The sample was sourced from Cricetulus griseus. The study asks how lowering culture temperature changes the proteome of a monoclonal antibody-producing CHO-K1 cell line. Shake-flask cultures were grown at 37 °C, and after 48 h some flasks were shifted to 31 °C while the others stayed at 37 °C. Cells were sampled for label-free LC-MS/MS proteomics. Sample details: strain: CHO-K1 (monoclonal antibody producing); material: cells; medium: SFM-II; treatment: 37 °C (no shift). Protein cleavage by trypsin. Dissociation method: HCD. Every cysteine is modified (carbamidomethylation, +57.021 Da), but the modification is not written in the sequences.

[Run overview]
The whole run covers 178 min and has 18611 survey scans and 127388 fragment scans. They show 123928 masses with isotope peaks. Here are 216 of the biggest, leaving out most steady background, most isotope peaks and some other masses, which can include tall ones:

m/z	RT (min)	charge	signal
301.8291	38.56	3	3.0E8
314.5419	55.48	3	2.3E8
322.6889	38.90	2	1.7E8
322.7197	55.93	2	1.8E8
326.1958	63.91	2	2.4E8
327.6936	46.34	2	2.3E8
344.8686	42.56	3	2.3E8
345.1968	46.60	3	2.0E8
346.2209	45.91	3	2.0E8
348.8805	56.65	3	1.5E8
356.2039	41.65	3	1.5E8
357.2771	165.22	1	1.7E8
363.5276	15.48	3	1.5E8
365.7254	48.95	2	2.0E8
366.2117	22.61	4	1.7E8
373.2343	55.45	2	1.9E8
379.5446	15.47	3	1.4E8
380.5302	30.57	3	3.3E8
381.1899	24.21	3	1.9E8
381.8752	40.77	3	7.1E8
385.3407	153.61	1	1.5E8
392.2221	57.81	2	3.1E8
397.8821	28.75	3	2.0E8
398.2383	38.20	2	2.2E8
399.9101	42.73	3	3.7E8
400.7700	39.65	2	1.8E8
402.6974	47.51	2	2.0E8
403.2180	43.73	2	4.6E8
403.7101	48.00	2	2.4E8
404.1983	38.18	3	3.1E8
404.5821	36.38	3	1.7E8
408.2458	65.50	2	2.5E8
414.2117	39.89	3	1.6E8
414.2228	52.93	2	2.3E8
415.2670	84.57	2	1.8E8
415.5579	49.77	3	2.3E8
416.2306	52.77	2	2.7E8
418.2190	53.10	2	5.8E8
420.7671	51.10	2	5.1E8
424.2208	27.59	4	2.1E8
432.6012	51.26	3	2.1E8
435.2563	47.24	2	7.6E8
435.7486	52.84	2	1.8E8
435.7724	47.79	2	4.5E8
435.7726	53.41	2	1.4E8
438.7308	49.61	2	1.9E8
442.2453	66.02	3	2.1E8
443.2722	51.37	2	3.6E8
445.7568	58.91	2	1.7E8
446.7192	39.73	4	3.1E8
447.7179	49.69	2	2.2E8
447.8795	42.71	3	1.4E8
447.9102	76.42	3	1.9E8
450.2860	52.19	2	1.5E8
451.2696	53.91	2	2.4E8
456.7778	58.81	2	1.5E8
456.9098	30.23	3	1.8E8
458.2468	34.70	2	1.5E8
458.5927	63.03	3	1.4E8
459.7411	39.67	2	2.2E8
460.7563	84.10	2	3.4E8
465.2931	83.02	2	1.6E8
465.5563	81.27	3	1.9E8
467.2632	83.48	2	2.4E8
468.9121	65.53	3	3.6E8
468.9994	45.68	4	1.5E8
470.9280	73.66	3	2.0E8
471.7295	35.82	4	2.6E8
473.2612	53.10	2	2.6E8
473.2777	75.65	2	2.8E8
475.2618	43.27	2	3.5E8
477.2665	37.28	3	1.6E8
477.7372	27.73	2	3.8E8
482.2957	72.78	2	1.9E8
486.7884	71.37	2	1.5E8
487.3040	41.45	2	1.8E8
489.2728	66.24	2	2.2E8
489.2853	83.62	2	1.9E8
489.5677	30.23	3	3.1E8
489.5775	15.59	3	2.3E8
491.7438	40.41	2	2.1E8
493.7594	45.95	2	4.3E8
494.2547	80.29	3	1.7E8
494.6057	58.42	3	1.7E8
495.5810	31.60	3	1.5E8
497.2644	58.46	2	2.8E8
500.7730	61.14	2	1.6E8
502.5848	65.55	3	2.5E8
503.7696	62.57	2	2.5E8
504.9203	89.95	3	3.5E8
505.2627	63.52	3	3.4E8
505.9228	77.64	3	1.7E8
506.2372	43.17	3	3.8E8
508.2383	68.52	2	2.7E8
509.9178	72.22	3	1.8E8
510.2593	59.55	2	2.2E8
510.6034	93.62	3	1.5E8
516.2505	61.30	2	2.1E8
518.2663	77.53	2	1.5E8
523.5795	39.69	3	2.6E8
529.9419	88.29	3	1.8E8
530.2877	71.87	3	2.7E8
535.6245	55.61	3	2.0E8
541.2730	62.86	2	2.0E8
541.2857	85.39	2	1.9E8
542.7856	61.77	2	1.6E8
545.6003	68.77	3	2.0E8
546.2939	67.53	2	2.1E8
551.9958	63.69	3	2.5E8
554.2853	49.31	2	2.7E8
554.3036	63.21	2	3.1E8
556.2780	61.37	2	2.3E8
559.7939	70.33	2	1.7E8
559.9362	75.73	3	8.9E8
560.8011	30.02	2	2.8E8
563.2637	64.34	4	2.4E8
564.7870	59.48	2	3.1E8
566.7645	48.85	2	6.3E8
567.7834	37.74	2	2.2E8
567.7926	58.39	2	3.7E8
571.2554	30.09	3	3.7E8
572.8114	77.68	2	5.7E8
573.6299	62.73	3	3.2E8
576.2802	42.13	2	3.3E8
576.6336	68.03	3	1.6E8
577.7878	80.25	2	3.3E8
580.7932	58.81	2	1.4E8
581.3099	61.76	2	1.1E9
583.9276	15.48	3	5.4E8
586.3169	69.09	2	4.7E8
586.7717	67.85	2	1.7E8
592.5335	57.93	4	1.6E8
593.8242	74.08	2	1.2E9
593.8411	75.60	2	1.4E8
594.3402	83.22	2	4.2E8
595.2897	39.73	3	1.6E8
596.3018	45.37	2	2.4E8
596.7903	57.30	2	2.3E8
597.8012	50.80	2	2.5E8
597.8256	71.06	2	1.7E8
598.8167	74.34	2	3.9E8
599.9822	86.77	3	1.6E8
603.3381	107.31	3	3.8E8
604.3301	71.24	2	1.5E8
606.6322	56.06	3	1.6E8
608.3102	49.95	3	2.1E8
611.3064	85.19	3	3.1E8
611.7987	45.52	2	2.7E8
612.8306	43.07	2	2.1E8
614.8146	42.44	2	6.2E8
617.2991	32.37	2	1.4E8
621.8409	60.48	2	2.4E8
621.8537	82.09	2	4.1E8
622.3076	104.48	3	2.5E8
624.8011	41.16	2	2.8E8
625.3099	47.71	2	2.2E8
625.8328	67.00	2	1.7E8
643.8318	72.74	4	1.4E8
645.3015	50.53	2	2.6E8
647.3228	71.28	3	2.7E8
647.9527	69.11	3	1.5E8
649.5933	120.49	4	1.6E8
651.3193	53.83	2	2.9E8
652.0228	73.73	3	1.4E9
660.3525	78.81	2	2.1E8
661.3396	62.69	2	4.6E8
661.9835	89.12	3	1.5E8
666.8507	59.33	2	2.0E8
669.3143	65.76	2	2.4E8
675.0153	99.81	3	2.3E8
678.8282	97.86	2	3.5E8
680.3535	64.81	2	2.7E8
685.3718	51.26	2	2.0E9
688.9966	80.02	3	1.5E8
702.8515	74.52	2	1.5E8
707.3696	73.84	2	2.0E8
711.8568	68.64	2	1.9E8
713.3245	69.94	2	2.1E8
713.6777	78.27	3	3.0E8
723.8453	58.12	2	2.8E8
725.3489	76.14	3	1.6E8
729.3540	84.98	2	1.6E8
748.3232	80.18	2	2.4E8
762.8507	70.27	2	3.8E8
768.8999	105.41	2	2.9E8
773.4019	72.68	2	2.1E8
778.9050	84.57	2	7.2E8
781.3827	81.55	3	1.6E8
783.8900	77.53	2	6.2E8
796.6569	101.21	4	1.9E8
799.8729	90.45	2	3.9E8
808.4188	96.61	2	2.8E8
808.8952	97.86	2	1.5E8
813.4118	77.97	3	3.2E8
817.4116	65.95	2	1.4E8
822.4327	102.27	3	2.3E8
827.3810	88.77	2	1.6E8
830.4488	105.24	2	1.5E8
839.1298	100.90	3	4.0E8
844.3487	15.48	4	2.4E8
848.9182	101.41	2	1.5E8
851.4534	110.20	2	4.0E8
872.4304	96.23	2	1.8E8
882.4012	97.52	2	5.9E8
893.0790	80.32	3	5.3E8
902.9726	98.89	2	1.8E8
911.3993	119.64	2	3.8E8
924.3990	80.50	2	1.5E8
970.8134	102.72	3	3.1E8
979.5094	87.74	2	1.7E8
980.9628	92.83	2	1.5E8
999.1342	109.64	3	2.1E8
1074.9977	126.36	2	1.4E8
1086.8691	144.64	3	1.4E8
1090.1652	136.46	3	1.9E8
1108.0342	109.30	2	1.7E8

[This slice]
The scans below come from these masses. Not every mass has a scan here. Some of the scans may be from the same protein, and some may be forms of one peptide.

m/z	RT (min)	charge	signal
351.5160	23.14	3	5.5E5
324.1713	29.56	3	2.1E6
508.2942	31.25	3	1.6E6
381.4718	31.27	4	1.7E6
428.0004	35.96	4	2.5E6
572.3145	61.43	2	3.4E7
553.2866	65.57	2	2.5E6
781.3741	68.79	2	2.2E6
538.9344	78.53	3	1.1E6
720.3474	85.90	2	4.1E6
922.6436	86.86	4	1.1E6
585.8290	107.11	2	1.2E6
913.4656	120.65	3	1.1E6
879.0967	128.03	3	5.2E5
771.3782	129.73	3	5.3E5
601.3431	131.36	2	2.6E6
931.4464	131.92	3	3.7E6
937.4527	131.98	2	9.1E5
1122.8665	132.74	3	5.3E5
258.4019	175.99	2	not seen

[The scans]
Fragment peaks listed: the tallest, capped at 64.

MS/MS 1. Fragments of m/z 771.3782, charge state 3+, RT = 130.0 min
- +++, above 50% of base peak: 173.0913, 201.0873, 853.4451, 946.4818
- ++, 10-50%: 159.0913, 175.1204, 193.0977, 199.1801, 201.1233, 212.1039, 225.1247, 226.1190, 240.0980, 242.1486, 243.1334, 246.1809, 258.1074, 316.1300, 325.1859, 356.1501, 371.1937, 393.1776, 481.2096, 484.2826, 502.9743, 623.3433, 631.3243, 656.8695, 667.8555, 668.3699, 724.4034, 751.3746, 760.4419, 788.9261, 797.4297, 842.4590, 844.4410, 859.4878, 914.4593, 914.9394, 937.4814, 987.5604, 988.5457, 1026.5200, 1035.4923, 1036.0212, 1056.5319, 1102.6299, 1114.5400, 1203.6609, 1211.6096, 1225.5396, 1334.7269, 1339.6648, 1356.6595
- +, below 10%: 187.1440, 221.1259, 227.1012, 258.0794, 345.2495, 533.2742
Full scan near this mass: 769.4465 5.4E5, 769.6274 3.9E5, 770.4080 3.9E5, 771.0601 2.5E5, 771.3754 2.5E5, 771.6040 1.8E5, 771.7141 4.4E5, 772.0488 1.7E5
Possible sequences:
1. AEGYWEELMDTFRPEIVVK	very high, 99%
From: F-box protein 6 (A0A3L7IA03)
Fragment annotation:
246.1809  y2
345.2495  y3
1203.6609  y10
1334.7269  y11
667.8555  y11²⁺
724.4034  y12²⁺
788.9261  y13²⁺
853.4451  y14²⁺
946.4818  y15²⁺
1056.5319  y17²⁺
201.0873  b2
258.1074  b3
844.4410  y14-H2O²⁺
937.4814  y15-H2O²⁺
240.0980  b3-H2O
173.0913  a2
225.1247  EL-H2O internal
227.1012  PE internal
243.1334  EL internal
316.1300  WE internal
159.0913  imm W

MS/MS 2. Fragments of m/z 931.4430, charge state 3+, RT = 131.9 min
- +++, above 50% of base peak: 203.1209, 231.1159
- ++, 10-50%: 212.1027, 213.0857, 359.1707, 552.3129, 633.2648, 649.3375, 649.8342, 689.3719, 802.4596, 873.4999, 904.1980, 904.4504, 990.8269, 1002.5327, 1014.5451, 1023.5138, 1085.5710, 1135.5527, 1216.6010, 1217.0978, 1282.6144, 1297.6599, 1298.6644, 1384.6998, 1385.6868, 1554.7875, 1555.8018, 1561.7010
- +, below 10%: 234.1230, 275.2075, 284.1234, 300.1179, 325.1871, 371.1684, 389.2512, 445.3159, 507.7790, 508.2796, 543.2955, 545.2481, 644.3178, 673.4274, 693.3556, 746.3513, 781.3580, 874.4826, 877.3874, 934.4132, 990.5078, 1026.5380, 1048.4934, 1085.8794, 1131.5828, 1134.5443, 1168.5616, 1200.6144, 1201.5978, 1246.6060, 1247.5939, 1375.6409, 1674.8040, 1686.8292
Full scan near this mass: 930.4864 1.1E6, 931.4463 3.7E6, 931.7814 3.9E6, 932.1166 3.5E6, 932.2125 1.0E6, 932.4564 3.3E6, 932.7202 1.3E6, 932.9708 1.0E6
Possible sequences:
1. MVMPSWFDLMGLSPDAPEDEVGIKK	high, 90%
From: palmitoyl-protein hydrolase (LOC100759021, A0A3L7I8J4)
Fragment annotation:
275.2075  y2
445.3159  y4
673.4274  y6
1014.5451  y9
507.7790  y9²⁺
1085.5710  y10
543.2955  y10²⁺
1200.6144  y11
1297.6599  y12
649.3375  y12²⁺
1384.6998  y13
1554.7875  y15
231.1159  b2
203.1209  a2
284.1234  PDA internal
300.1179  SPD internal
371.1684  PSW internal
633.2648  PSWFD internal
746.3513  PSWFDL internal
508.2796  y9²⁺ 13C
649.8342  y12²⁺ 13C
1298.6644  y12 13C
1555.8018  y15 13C

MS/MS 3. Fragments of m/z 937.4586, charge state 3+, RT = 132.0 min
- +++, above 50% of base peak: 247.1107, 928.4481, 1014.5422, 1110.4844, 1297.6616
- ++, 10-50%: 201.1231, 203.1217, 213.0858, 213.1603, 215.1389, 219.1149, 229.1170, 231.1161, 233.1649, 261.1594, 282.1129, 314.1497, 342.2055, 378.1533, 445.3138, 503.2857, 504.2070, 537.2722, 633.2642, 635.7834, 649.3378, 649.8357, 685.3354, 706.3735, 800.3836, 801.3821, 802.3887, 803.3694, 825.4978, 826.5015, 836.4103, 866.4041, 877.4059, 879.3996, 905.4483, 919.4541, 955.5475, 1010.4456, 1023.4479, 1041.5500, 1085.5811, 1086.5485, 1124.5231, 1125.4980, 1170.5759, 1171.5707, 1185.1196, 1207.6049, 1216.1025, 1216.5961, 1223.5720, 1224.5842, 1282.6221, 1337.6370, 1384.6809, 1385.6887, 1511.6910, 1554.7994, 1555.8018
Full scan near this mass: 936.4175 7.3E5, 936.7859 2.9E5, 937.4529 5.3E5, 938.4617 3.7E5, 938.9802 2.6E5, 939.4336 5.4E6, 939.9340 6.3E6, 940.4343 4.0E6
Possible sequences:
1. MVM[+15.9949]PSWFDLMGLSPDAPEDEVGIKK at M+2	low, 50%
2. M[+15.9949]VMPSWFDLMGLSPDAPEDEVGIKK at M+2	low, 40%
3. something else	very low, 10%
Too few site-determining ions to place the modification firmly.
From: palmitoyl-protein hydrolase (LOC100759021, A0A3L7I8J4)
Fragment annotation (top candidate):
445.3138  y4
1014.5422  y9
1085.5811  y10
1297.6616  y12
649.3378  y12²⁺
1384.6809  y13
1554.7994  y15
1216.1025  y22²⁺
231.1161  b2
378.1533  b3
1511.6910  b13
1207.6049  y22-NH3²⁺
203.1217  a2
633.2642  PSWFD internal
649.8357  y12²⁺ 13C
1216.5961  y22²⁺ 13C
1385.6887  y13 13C
1555.8018  y15 13C

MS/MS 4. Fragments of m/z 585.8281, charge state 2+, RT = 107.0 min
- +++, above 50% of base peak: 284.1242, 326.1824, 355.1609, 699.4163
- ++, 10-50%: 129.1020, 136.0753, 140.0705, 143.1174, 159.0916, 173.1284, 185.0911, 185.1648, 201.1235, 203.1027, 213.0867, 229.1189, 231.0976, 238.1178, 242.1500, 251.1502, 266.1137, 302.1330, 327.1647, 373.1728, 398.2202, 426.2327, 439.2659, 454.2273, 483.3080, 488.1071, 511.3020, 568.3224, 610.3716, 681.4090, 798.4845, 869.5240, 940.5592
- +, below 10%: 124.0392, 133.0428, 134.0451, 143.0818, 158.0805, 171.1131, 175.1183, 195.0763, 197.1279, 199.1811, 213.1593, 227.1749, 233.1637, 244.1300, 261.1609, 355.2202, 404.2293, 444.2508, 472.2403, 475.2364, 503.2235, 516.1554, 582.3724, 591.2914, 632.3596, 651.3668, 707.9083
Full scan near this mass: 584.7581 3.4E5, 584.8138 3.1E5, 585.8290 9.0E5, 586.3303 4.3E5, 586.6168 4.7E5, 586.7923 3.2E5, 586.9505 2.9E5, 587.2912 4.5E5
Possible sequences:
1. ETAAVIFLHGL	very high, 99%
From: palmitoyl-protein hydrolase (LOC100759021, A0A3L7I8J4)
Fragment annotation:
326.1824  y3
439.2659  y4
699.4163  y6
798.4845  y7
869.5240  y8
940.5592  y9
231.0976  b2
302.1330  b3
373.1728  b4
472.2403  b5
171.1131  y2-H2O
213.0867  b2-H2O
284.1242  b3-H2O
355.1609  b4-H2O
454.2273  b5-H2O
203.1027  a2
143.0818  AA internal
185.1648  VI-CO internal
213.1593  VI internal
233.1637  IF-CO internal
242.1500  AAV internal
244.1300  TAA internal
251.1502  LH internal
261.1609  IF internal
398.2202  FLH internal
511.3020  IFLH internal

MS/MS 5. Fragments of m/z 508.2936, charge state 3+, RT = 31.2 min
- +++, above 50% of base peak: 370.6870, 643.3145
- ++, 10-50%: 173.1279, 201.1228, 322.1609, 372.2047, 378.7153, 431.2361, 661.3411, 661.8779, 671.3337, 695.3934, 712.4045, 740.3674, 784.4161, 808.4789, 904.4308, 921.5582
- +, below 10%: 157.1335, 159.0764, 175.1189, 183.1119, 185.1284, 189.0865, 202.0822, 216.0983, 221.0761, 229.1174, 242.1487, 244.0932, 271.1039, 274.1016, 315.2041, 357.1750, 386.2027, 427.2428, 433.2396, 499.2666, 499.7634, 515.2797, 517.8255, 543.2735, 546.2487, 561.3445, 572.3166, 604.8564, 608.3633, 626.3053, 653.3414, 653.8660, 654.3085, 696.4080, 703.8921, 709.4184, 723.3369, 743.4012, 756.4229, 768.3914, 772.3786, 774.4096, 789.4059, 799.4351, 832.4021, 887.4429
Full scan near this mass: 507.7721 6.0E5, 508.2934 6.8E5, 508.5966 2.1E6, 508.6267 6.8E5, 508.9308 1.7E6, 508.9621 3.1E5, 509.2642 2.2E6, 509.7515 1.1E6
Possible sequences:
1. VTNSSIIISHRPAK	very high, 99%
From: F-box protein 6 (A0A3L7IA03)
Fragment annotation:
315.2041  y3
608.3633  y5
695.3934  y6
808.4789  y7
921.5582  y8
517.8255  y9²⁺
561.3445  y10²⁺
604.8564  y11²⁺
661.8779  y12²⁺
712.4045  y13²⁺
201.1228  b2
703.8921  y13-NH3²⁺
183.1119  b2-H2O
173.1279  a2
Probably co-isolated: LDQDINATK [z=2] - b2 229.1174, b3 357.1750, y4 433.2396, y7 789.4059, y8 904.4308

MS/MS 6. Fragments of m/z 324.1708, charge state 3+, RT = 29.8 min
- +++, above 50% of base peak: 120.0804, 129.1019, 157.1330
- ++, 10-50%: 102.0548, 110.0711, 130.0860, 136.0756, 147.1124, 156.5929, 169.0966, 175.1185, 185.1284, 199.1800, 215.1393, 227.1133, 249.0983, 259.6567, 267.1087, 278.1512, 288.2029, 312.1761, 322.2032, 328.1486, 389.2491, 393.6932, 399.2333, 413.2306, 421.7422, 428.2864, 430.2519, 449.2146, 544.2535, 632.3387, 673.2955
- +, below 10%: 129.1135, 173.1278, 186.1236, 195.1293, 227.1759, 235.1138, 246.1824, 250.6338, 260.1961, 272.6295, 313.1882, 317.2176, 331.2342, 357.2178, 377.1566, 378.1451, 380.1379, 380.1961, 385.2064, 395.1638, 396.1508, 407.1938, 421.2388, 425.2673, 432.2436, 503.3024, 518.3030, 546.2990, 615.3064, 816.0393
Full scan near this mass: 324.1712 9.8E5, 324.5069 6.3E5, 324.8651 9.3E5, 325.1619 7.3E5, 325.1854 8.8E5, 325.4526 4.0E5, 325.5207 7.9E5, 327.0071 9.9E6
Possible sequences:
1. ALIEHEMK	very high, 99%
From: palmitoyl-protein hydrolase (LOC100759021, A0A3L7I8J4)
Fragment annotation:
147.1124  y1
278.1512  y2
407.1938  y3
544.2535  y4
272.6295  y4²⁺
673.2955  y5
393.6932  y6²⁺
185.1284  b2
129.1019  y1-H2O
130.0860  y1-NH3
328.1486  y5-H2O²⁺
546.2990  b5-H2O
157.1330  a2
396.1508  EHE internal
102.0548  imm E
110.0711  imm H

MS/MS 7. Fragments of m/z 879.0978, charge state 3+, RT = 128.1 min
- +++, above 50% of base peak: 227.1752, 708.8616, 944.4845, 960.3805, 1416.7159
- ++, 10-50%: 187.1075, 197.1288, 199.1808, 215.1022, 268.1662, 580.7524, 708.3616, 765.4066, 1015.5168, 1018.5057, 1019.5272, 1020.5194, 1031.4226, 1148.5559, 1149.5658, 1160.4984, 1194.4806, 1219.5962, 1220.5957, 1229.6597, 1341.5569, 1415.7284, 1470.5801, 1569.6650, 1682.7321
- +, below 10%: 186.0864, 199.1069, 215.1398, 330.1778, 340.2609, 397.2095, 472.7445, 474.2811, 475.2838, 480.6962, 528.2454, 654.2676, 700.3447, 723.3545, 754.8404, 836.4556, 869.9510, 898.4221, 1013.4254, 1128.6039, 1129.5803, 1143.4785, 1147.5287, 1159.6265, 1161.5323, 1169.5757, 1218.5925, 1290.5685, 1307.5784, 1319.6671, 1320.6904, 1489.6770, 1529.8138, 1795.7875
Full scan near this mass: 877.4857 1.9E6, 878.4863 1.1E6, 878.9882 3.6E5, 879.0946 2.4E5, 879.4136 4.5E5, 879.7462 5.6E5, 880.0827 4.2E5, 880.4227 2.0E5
Possible sequences:
1. ANAGPDTNGSQFFVTLAPTQWLDGK	high, 90%
From: Peptidyl-prolyl cis-trans isomerase (Ppil1, G3HKD0)
Fragment annotation:
944.4845  y8
472.7445  y8²⁺
1015.5168  y9
1128.6039  y10
1229.6597  y11
186.0864  b2
1013.4254  b11
1160.4984  b12
1307.5784  b13
187.1075  y2-NH3
1143.4785  b12-NH3
1489.6770  b15-H2O

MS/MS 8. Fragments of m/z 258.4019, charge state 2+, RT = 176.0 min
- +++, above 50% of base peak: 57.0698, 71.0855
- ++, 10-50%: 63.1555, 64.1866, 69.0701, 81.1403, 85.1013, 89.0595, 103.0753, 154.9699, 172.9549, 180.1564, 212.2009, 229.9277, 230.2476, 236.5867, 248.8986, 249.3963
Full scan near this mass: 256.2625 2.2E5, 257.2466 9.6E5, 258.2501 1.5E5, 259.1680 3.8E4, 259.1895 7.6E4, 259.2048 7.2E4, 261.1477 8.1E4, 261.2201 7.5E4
Possible sequences: unidentified

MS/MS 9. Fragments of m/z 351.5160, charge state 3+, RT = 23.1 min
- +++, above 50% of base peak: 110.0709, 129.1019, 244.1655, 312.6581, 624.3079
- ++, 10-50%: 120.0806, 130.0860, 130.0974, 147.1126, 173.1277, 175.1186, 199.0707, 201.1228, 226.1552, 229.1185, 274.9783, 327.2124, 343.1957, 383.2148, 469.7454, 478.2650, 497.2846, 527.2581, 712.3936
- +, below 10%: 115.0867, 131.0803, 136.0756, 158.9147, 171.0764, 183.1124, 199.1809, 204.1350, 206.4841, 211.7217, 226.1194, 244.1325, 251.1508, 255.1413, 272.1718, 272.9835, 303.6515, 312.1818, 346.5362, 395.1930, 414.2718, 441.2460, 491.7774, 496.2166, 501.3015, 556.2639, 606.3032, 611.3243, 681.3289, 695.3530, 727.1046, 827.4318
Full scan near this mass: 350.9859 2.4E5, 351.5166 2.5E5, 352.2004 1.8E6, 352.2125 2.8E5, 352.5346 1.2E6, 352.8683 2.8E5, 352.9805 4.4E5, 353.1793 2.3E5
Possible sequences:
1. VESLPGEHGK	very high, 98%
From: F-box protein 6 (A0A3L7IA03)
Fragment annotation:
147.1126  y1
204.1350  y2
527.2581  y5
624.3079  y6
312.6581  y6²⁺
229.1185  b2
129.1019  y1-H2O
130.0860  y1-NH3
606.3032  y6-H2O
303.6515  y6-H2O²⁺
201.1228  a2
110.0709  imm H
Probably co-isolated: VKDPNSGLPK [z=3] - y2 244.1655, b3 343.1957, y4 414.2718, y5 501.3015, y7 712.3936

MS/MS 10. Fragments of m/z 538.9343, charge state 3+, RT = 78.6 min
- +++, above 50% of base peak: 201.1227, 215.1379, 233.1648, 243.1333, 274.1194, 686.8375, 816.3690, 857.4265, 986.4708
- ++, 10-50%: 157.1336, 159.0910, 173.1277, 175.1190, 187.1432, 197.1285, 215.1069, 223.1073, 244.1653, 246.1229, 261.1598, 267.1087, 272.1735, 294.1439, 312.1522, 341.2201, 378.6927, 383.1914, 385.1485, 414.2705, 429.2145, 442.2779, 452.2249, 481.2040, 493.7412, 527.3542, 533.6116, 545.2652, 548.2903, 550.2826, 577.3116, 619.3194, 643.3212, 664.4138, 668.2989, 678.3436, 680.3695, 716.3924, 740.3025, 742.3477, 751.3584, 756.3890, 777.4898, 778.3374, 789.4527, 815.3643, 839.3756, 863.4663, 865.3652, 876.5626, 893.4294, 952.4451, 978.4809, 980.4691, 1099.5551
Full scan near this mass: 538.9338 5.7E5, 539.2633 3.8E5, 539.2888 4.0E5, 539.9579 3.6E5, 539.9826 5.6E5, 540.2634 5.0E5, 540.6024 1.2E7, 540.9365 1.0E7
Possible sequences:
1. IESWLETHAMLER	very high, 99%
From: (E3-independent) E2 ubiquitin-conjugating enzyme (Ube2o, A0A8C2LDX5)
Fragment annotation:
175.1190  y1
548.2903  y4
619.3194  y5
756.3890  y6
378.6927  y6²⁺
857.4265  y7
429.2145  y7²⁺
986.4708  y8
493.7412  y8²⁺
1099.5551  y9
550.2826  y9²⁺
643.3212  y10²⁺
686.8375  y11²⁺
751.3584  y12²⁺
243.1333  b2
742.3477  y12-H2O²⁺
312.1522  b3-H2O
978.4809  b8-H2O
215.1379  a2
246.1229  SW-CO internal
274.1194  SW internal
159.0910  imm W
Probably co-isolated: HEVDMQVLHLLGPK [z=3] - y2 244.1653, b2 267.1087, y4 414.2705, b4 481.2040, y5 527.3542, y6 664.4138, b6 740.3025, b7 839.3756, y8 876.5626

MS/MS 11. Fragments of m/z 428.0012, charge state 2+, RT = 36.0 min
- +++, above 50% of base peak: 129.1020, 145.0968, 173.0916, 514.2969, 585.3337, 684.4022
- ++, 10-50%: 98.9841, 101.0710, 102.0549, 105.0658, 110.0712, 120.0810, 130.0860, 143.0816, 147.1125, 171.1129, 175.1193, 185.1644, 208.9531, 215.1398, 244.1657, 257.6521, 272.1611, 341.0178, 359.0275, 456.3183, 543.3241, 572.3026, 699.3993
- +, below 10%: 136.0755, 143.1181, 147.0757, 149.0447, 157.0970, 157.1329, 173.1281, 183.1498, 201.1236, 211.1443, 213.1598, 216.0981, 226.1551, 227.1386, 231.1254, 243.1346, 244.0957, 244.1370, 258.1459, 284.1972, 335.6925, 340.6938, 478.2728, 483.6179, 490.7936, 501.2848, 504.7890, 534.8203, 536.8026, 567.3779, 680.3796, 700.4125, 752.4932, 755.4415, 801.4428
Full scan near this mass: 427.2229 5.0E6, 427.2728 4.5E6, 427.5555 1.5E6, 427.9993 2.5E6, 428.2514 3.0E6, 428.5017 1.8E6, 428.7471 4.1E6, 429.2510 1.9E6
Possible sequences: unknown
Seems to contain ions of: TAVAPIER [z=2] - b2 173.0916, y1 175.1193, b3 272.1611, y4 514.2969, y5 585.3337, y6 684.4022, y7 755.4415

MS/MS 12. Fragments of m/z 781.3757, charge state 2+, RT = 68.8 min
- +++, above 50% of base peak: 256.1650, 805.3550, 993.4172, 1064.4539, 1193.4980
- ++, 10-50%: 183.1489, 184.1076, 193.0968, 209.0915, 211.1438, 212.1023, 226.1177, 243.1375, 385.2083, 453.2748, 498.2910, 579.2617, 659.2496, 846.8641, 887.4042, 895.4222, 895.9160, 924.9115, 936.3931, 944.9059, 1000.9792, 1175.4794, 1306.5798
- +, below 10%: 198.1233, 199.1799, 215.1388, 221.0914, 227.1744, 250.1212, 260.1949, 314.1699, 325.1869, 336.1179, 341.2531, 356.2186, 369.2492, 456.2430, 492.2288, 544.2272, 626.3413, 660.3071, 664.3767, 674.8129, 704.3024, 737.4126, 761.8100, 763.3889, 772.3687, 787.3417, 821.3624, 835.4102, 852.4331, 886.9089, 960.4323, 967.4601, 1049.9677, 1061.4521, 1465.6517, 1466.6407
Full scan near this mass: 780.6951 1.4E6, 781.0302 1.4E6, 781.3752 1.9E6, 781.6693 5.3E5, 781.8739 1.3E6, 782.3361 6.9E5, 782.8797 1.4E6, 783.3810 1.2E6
Possible sequences:
1. AALLEAGMPESTEDK	very high, 99%
From: (E3-independent) E2 ubiquitin-conjugating enzyme (Ube2o, A0A8C2LDX5)
Fragment annotation:
492.2288  y4
579.2617  y5
805.3550  y7
936.3931  y8
993.4172  y9
1064.4539  y10
1193.4980  y11
1306.5798  y12
256.1650  b3
369.2492  b4
498.2910  b5
787.3417  y7-H2O
1175.4794  y11-H2O
341.2531  a4
772.3687  precursor-H2O²⁺
199.1799  LL-CO internal
227.1744  LL internal
314.1699  LEA internal
356.2186  LLE internal
544.2272  PESTE internal
659.2496  PESTED internal

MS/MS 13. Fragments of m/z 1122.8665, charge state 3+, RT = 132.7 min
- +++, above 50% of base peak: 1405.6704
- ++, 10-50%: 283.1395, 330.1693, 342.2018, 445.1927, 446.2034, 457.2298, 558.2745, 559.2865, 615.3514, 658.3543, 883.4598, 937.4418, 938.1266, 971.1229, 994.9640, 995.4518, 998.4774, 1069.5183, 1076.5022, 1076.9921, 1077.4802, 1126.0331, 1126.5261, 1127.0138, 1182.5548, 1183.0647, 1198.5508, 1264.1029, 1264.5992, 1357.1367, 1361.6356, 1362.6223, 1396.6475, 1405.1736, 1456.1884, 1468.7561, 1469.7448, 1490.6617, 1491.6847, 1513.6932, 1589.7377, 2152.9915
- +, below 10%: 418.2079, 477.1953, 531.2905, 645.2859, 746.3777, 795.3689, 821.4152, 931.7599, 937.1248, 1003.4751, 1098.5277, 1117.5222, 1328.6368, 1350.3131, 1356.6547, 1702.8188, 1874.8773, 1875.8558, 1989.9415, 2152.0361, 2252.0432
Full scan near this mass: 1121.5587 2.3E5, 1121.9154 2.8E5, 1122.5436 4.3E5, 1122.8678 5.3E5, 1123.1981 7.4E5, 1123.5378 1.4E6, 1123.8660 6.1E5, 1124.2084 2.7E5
Possible sequences:
1. DLLDTPGQYLVYNGDLVEYEADHMAQLQR	very high, 99%
From: Exocyst complex component 8 (Exoc8, A0A9J7FLH5)
Fragment annotation:
615.3514  y5
883.4598  y7
998.4774  y8
1069.5183  y9
1198.5508  y10
1361.6356  y11
1490.6617  y12
1589.7377  y13
795.3689  y13²⁺
1702.8188  y14
1874.8773  y16
994.9640  y17²⁺
1076.5022  y18²⁺
1126.0331  y19²⁺
1182.5548  y20²⁺
1264.1029  y21²⁺
1356.6547  y23²⁺
1405.1736  y24²⁺
342.2018  b3
457.2298  b4
558.2745  b5
1003.4751  b9
1117.5222  y19-NH3²⁺
1396.6475  y24-NH3²⁺
1098.5277  b10-H2O
2152.0361  b19-NH3
283.1395  PGQ internal
446.2034  PGQY internal
559.2865  PGQYL internal
658.3543  PGQYLV internal
1126.5261  y19²⁺ 13C
1183.0647  y20²⁺ 13C
1264.5992  y21²⁺ 13C
1405.6704  y24²⁺ 13C

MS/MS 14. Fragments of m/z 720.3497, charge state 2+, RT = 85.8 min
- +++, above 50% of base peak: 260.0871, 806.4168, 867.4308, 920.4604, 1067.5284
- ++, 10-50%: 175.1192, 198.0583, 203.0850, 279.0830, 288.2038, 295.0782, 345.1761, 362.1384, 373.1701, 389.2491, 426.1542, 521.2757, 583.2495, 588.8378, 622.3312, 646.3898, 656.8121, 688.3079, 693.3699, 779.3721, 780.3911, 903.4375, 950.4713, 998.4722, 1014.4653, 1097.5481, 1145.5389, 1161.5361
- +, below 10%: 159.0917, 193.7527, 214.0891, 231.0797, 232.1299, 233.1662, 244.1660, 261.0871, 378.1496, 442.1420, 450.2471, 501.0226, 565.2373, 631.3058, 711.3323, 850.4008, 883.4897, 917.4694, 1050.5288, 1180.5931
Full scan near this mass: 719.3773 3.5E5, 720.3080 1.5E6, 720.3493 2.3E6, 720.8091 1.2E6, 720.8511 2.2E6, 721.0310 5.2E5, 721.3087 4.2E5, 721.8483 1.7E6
Possible sequences:
1. SGDLFNCGSLTIR	very high, 99%
From: 3-methyl-2-oxobutanoate dehydrogenase (2-methylpropanoyl-transferring) (Bckdhb, A0A9J7FSM8)
Fragment annotation:
175.1192  y1
288.2038  y2
389.2491  y3
646.3898  y6
806.4168  y7
920.4604  y8
1067.5284  y9
260.0871  b3
373.1701  b4
903.4375  y8-NH3
345.1761  a4
Probably co-isolated: M[+15.9949]MFM[+15.9949]SSATAFQR [z=2] - b2 279.0830, b3 426.1542, y3 450.2471, y5 622.3312, y6 693.3699, y8 867.4308, y9 1014.4653, y10 1161.5361

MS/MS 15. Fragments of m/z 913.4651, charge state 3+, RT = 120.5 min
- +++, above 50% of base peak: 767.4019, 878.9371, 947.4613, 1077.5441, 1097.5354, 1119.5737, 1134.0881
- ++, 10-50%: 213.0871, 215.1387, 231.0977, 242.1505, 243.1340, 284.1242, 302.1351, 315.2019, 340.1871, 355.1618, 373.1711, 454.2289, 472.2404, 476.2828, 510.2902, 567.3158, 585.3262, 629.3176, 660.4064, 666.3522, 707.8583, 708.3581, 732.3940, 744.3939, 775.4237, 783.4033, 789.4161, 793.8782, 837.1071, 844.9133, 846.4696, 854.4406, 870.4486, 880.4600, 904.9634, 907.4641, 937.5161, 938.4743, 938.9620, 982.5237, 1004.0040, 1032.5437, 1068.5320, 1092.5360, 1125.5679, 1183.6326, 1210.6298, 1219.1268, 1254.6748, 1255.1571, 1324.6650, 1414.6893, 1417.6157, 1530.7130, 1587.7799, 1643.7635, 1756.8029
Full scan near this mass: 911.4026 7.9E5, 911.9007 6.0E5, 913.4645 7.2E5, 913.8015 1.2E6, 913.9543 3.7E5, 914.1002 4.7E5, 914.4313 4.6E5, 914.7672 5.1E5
Compared with scan 4, this peptide measures about 1567.73 Da heavier. Shared peaks include scan 4's b2, b3, b4 and b5.
Possible sequences:
1. ETAAVIFLHGLGDTGHSWADALSTIR	very high, 99%
From: palmitoyl-protein hydrolase (LOC100759021, A0A3L7I8J4)
Fragment annotation:
476.2828  y4
660.4064  y6
775.4237  y7
846.4696  y8
1032.5437  y9
1119.5737  y10
1414.6893  y13
707.8583  y13²⁺
793.8782  y15²⁺
878.9371  y17²⁺
947.4613  y18²⁺
1004.0040  y19²⁺
1077.5441  y20²⁺
1134.0881  y21²⁺
1183.6326  y22²⁺
1219.1268  y23²⁺
1254.6748  y24²⁺
870.4486  y25³⁺
231.0977  b2
302.1351  b3
373.1711  b4
472.2404  b5
585.3262  b6
732.3940  b7
982.5237  b9
1324.6650  b13
938.4743  y18-H2O²⁺
938.9620  y18-NH3²⁺
1068.5320  y20-H2O²⁺
1125.5679  y21-NH3²⁺
1210.6298  y23-NH3²⁺
213.0871  b2-H2O
284.1242  b3-H2O
355.1618  b4-H2O
454.2289  b5-H2O
567.3158  b6-H2O
844.9133  b17-H2O²⁺
907.4641  precursor-H2O³⁺
215.1387  TI internal
242.1505  AAV internal
708.3581  y13²⁺ 13C
Probably co-isolated: ADQELLMYSHDNIICGITSVAFSR [z=3] - y6 666.3522, y7 767.4019, y9 937.5161, y10 1097.5354, b14 1643.7635

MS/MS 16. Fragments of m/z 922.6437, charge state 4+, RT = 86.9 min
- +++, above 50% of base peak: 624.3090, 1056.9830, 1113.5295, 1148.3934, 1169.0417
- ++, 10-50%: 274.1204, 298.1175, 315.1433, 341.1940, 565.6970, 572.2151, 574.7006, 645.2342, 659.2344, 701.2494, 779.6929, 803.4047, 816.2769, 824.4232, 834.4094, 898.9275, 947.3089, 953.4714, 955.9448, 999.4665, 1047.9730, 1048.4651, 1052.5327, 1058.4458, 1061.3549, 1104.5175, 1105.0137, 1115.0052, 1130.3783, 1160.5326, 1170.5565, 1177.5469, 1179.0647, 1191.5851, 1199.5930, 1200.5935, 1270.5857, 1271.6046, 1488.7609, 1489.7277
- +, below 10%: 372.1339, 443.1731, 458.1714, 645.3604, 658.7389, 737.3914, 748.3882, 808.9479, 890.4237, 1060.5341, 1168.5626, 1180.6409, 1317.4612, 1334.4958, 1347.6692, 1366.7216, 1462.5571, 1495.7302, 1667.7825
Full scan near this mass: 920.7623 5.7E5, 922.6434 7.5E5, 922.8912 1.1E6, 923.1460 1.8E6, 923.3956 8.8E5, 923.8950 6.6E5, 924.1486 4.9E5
Possible sequences:
1. NPCAEEDMNSWQIDSNEGDEWKVESLPGEHGK	high, 85%
2. PNCAEEDMNSWQIDSNEGDEWKVESLPGEHGK	very low, 10%
These differ by one swap of neighbours.
From: F-box protein 6 (A0A3L7IA03)
Fragment annotation (top candidate):
341.1940  y3
624.3090  y6
737.3914  y7
824.4232  y8
953.4714  y9
1052.5327  y10
1180.6409  y11
1366.7216  y12
1495.7302  y13
748.3882  y13²⁺
1667.7825  y15
834.4094  y15²⁺
898.9275  y16²⁺
955.9448  y17²⁺
999.4665  y18²⁺
1056.9830  y19²⁺
1113.5295  y20²⁺
1177.5469  y21²⁺
1270.5857  y22²⁺
372.1339  b3
443.1731  b4
572.2151  b5
701.2494  b6
816.2769  b7
947.3089  b8
1061.3549  b9
1148.3934  b10
1334.4958  b11
1462.5571  b12
890.4237  y16-NH3²⁺
1047.9730  y19-H2O²⁺
1048.4651  y19-NH3²⁺
1104.5175  y20-H2O²⁺
1105.0137  y20-NH3²⁺
1168.5626  y21-H2O²⁺
1169.0417  y21-NH3²⁺
1130.3783  b10-H2O
1317.4612  b11-NH3
274.1204  SW internal
315.1433  WQ internal
458.1714  PCAE internal

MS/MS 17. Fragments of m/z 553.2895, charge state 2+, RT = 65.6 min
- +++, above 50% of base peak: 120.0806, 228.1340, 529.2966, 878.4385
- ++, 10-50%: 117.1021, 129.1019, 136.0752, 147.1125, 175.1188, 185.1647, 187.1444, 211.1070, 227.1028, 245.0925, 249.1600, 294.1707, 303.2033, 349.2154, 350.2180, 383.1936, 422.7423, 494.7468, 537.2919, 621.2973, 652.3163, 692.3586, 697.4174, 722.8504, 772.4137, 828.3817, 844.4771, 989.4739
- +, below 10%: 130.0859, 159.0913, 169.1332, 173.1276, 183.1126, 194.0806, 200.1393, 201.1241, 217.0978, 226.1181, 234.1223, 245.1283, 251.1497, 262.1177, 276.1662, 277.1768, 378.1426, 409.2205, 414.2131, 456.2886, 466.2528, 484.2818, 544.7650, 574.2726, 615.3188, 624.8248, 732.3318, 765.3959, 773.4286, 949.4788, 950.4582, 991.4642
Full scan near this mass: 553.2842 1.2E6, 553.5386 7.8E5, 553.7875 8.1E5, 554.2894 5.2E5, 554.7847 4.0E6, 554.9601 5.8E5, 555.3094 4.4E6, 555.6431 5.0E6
Possible sequences:
1. VQWYPEGVK	high, 90%
From: (E3-independent) E2 ubiquitin-conjugating enzyme (Ube2o, A0A8C2LDX5)
Fragment annotation:
147.1125  y1
303.2033  y3
529.2966  y5
692.3586  y6
878.4385  y7
228.1340  b2
414.2131  b3
129.1019  y1-H2O
130.0859  y1-NH3
989.4739  y8-NH3
494.7468  y8-H2O²⁺
211.1070  b2-NH3
200.1393  a2
227.1028  PE internal
383.1936  PEGV internal
136.0752  imm Y
159.0913  imm W

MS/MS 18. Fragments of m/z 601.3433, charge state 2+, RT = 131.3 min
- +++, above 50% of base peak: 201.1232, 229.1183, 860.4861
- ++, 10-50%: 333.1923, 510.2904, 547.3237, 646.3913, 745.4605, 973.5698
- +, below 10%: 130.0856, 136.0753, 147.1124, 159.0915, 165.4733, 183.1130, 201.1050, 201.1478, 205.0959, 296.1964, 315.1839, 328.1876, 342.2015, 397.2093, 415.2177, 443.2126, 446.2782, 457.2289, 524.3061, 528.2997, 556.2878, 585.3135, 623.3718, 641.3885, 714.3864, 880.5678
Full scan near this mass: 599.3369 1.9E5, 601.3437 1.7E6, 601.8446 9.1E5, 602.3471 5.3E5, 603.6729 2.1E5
Possible sequences:
1. DLIDVVTLWK	very high, 99%
From: F-box protein 6 (A0A3L7IA03)
Fragment annotation:
147.1124  y1
333.1923  y2
446.2782  y3
547.3237  y4
646.3913  y5
745.4605  y6
860.4861  y7
973.5698  y8
229.1183  b2
342.2015  b3
457.2289  b4
130.0856  y1-NH3
315.1839  y5-NH3²⁺
201.1232  a2
328.1876  IDV internal
415.2177  DVVT internal
159.0915  imm W

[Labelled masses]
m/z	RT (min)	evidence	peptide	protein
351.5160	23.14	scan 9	VESLPGEHGK	F-box protein 6 (A0A3L7IA03)
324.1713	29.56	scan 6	ALIEHEMK	palmitoyl-protein hydrolase (A0A3L7I8J4)
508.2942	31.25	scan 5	VTNSSIIISHRPAK	F-box protein 6 (A0A3L7IA03)
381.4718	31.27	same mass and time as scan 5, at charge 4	VTNSSIIISHRPAK	F-box protein 6 (A0A3L7IA03)
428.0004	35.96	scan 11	unknown	-
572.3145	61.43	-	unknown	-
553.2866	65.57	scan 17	VQWYPEGVK	Ube2o
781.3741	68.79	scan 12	AALLEAGMPESTEDK	Ube2o
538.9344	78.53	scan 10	IESWLETHAMLER	Ube2o
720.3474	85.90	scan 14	SGDLFNCGSLTIR	Bckdhb
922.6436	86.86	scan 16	NPCAEEDMNSWQIDSNEGDEWKVESLPGEHGK	F-box protein 6 (A0A3L7IA03)
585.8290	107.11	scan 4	ETAAVIFLHGL	palmitoyl-protein hydrolase (A0A3L7I8J4)
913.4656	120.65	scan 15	ETAAVIFLHGLGDTGHSWADALSTIR	palmitoyl-protein hydrolase (A0A3L7I8J4)
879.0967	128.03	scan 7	ANAGPDTNGSQFFVTLAPTQWLDGK	Ppil1
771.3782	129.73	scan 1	AEGYWEELMDTFRPEIVVK	F-box protein 6 (A0A3L7IA03)
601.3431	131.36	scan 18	DLIDVVTLWK	F-box protein 6 (A0A3L7IA03)
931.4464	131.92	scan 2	MVMPSWFDLMGLSPDAPEDEVGIKK	palmitoyl-protein hydrolase (A0A3L7I8J4)
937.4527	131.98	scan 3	MVM[+15.9949]PSWFDLMGLSPDAPEDEVGIKK at M+2 (site uncertain)	palmitoyl-protein hydrolase (A0A3L7I8J4)
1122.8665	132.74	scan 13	DLLDTPGQYLVYNGDLVEYEADHMAQLQR	Exoc8
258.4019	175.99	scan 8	unknown	-

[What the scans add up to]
- Scans 1, 5, 9, 16 and 18: 5 peptides of F-box protein 6 (A0A3L7IA03). These scans cover residues 37-46, 82-113, 141-159 and 241-254 of its 285 residues.
- Scans 2, 3, 4, 6 and 15: 4 peptides of palmitoyl-protein hydrolase (LOC100759021, A0A3L7I8J4). These scans cover residues 23-48, 70-94 and 101-108 of its 231 residues.
- Scans 10, 12 and 17: 3 peptides of (E3-independent) E2 ubiquitin-conjugating enzyme (Ube2o, A0A8C2LDX5). These scans cover residues 129-137, 1149-1161 and 1284-1298 of its 1298 residues.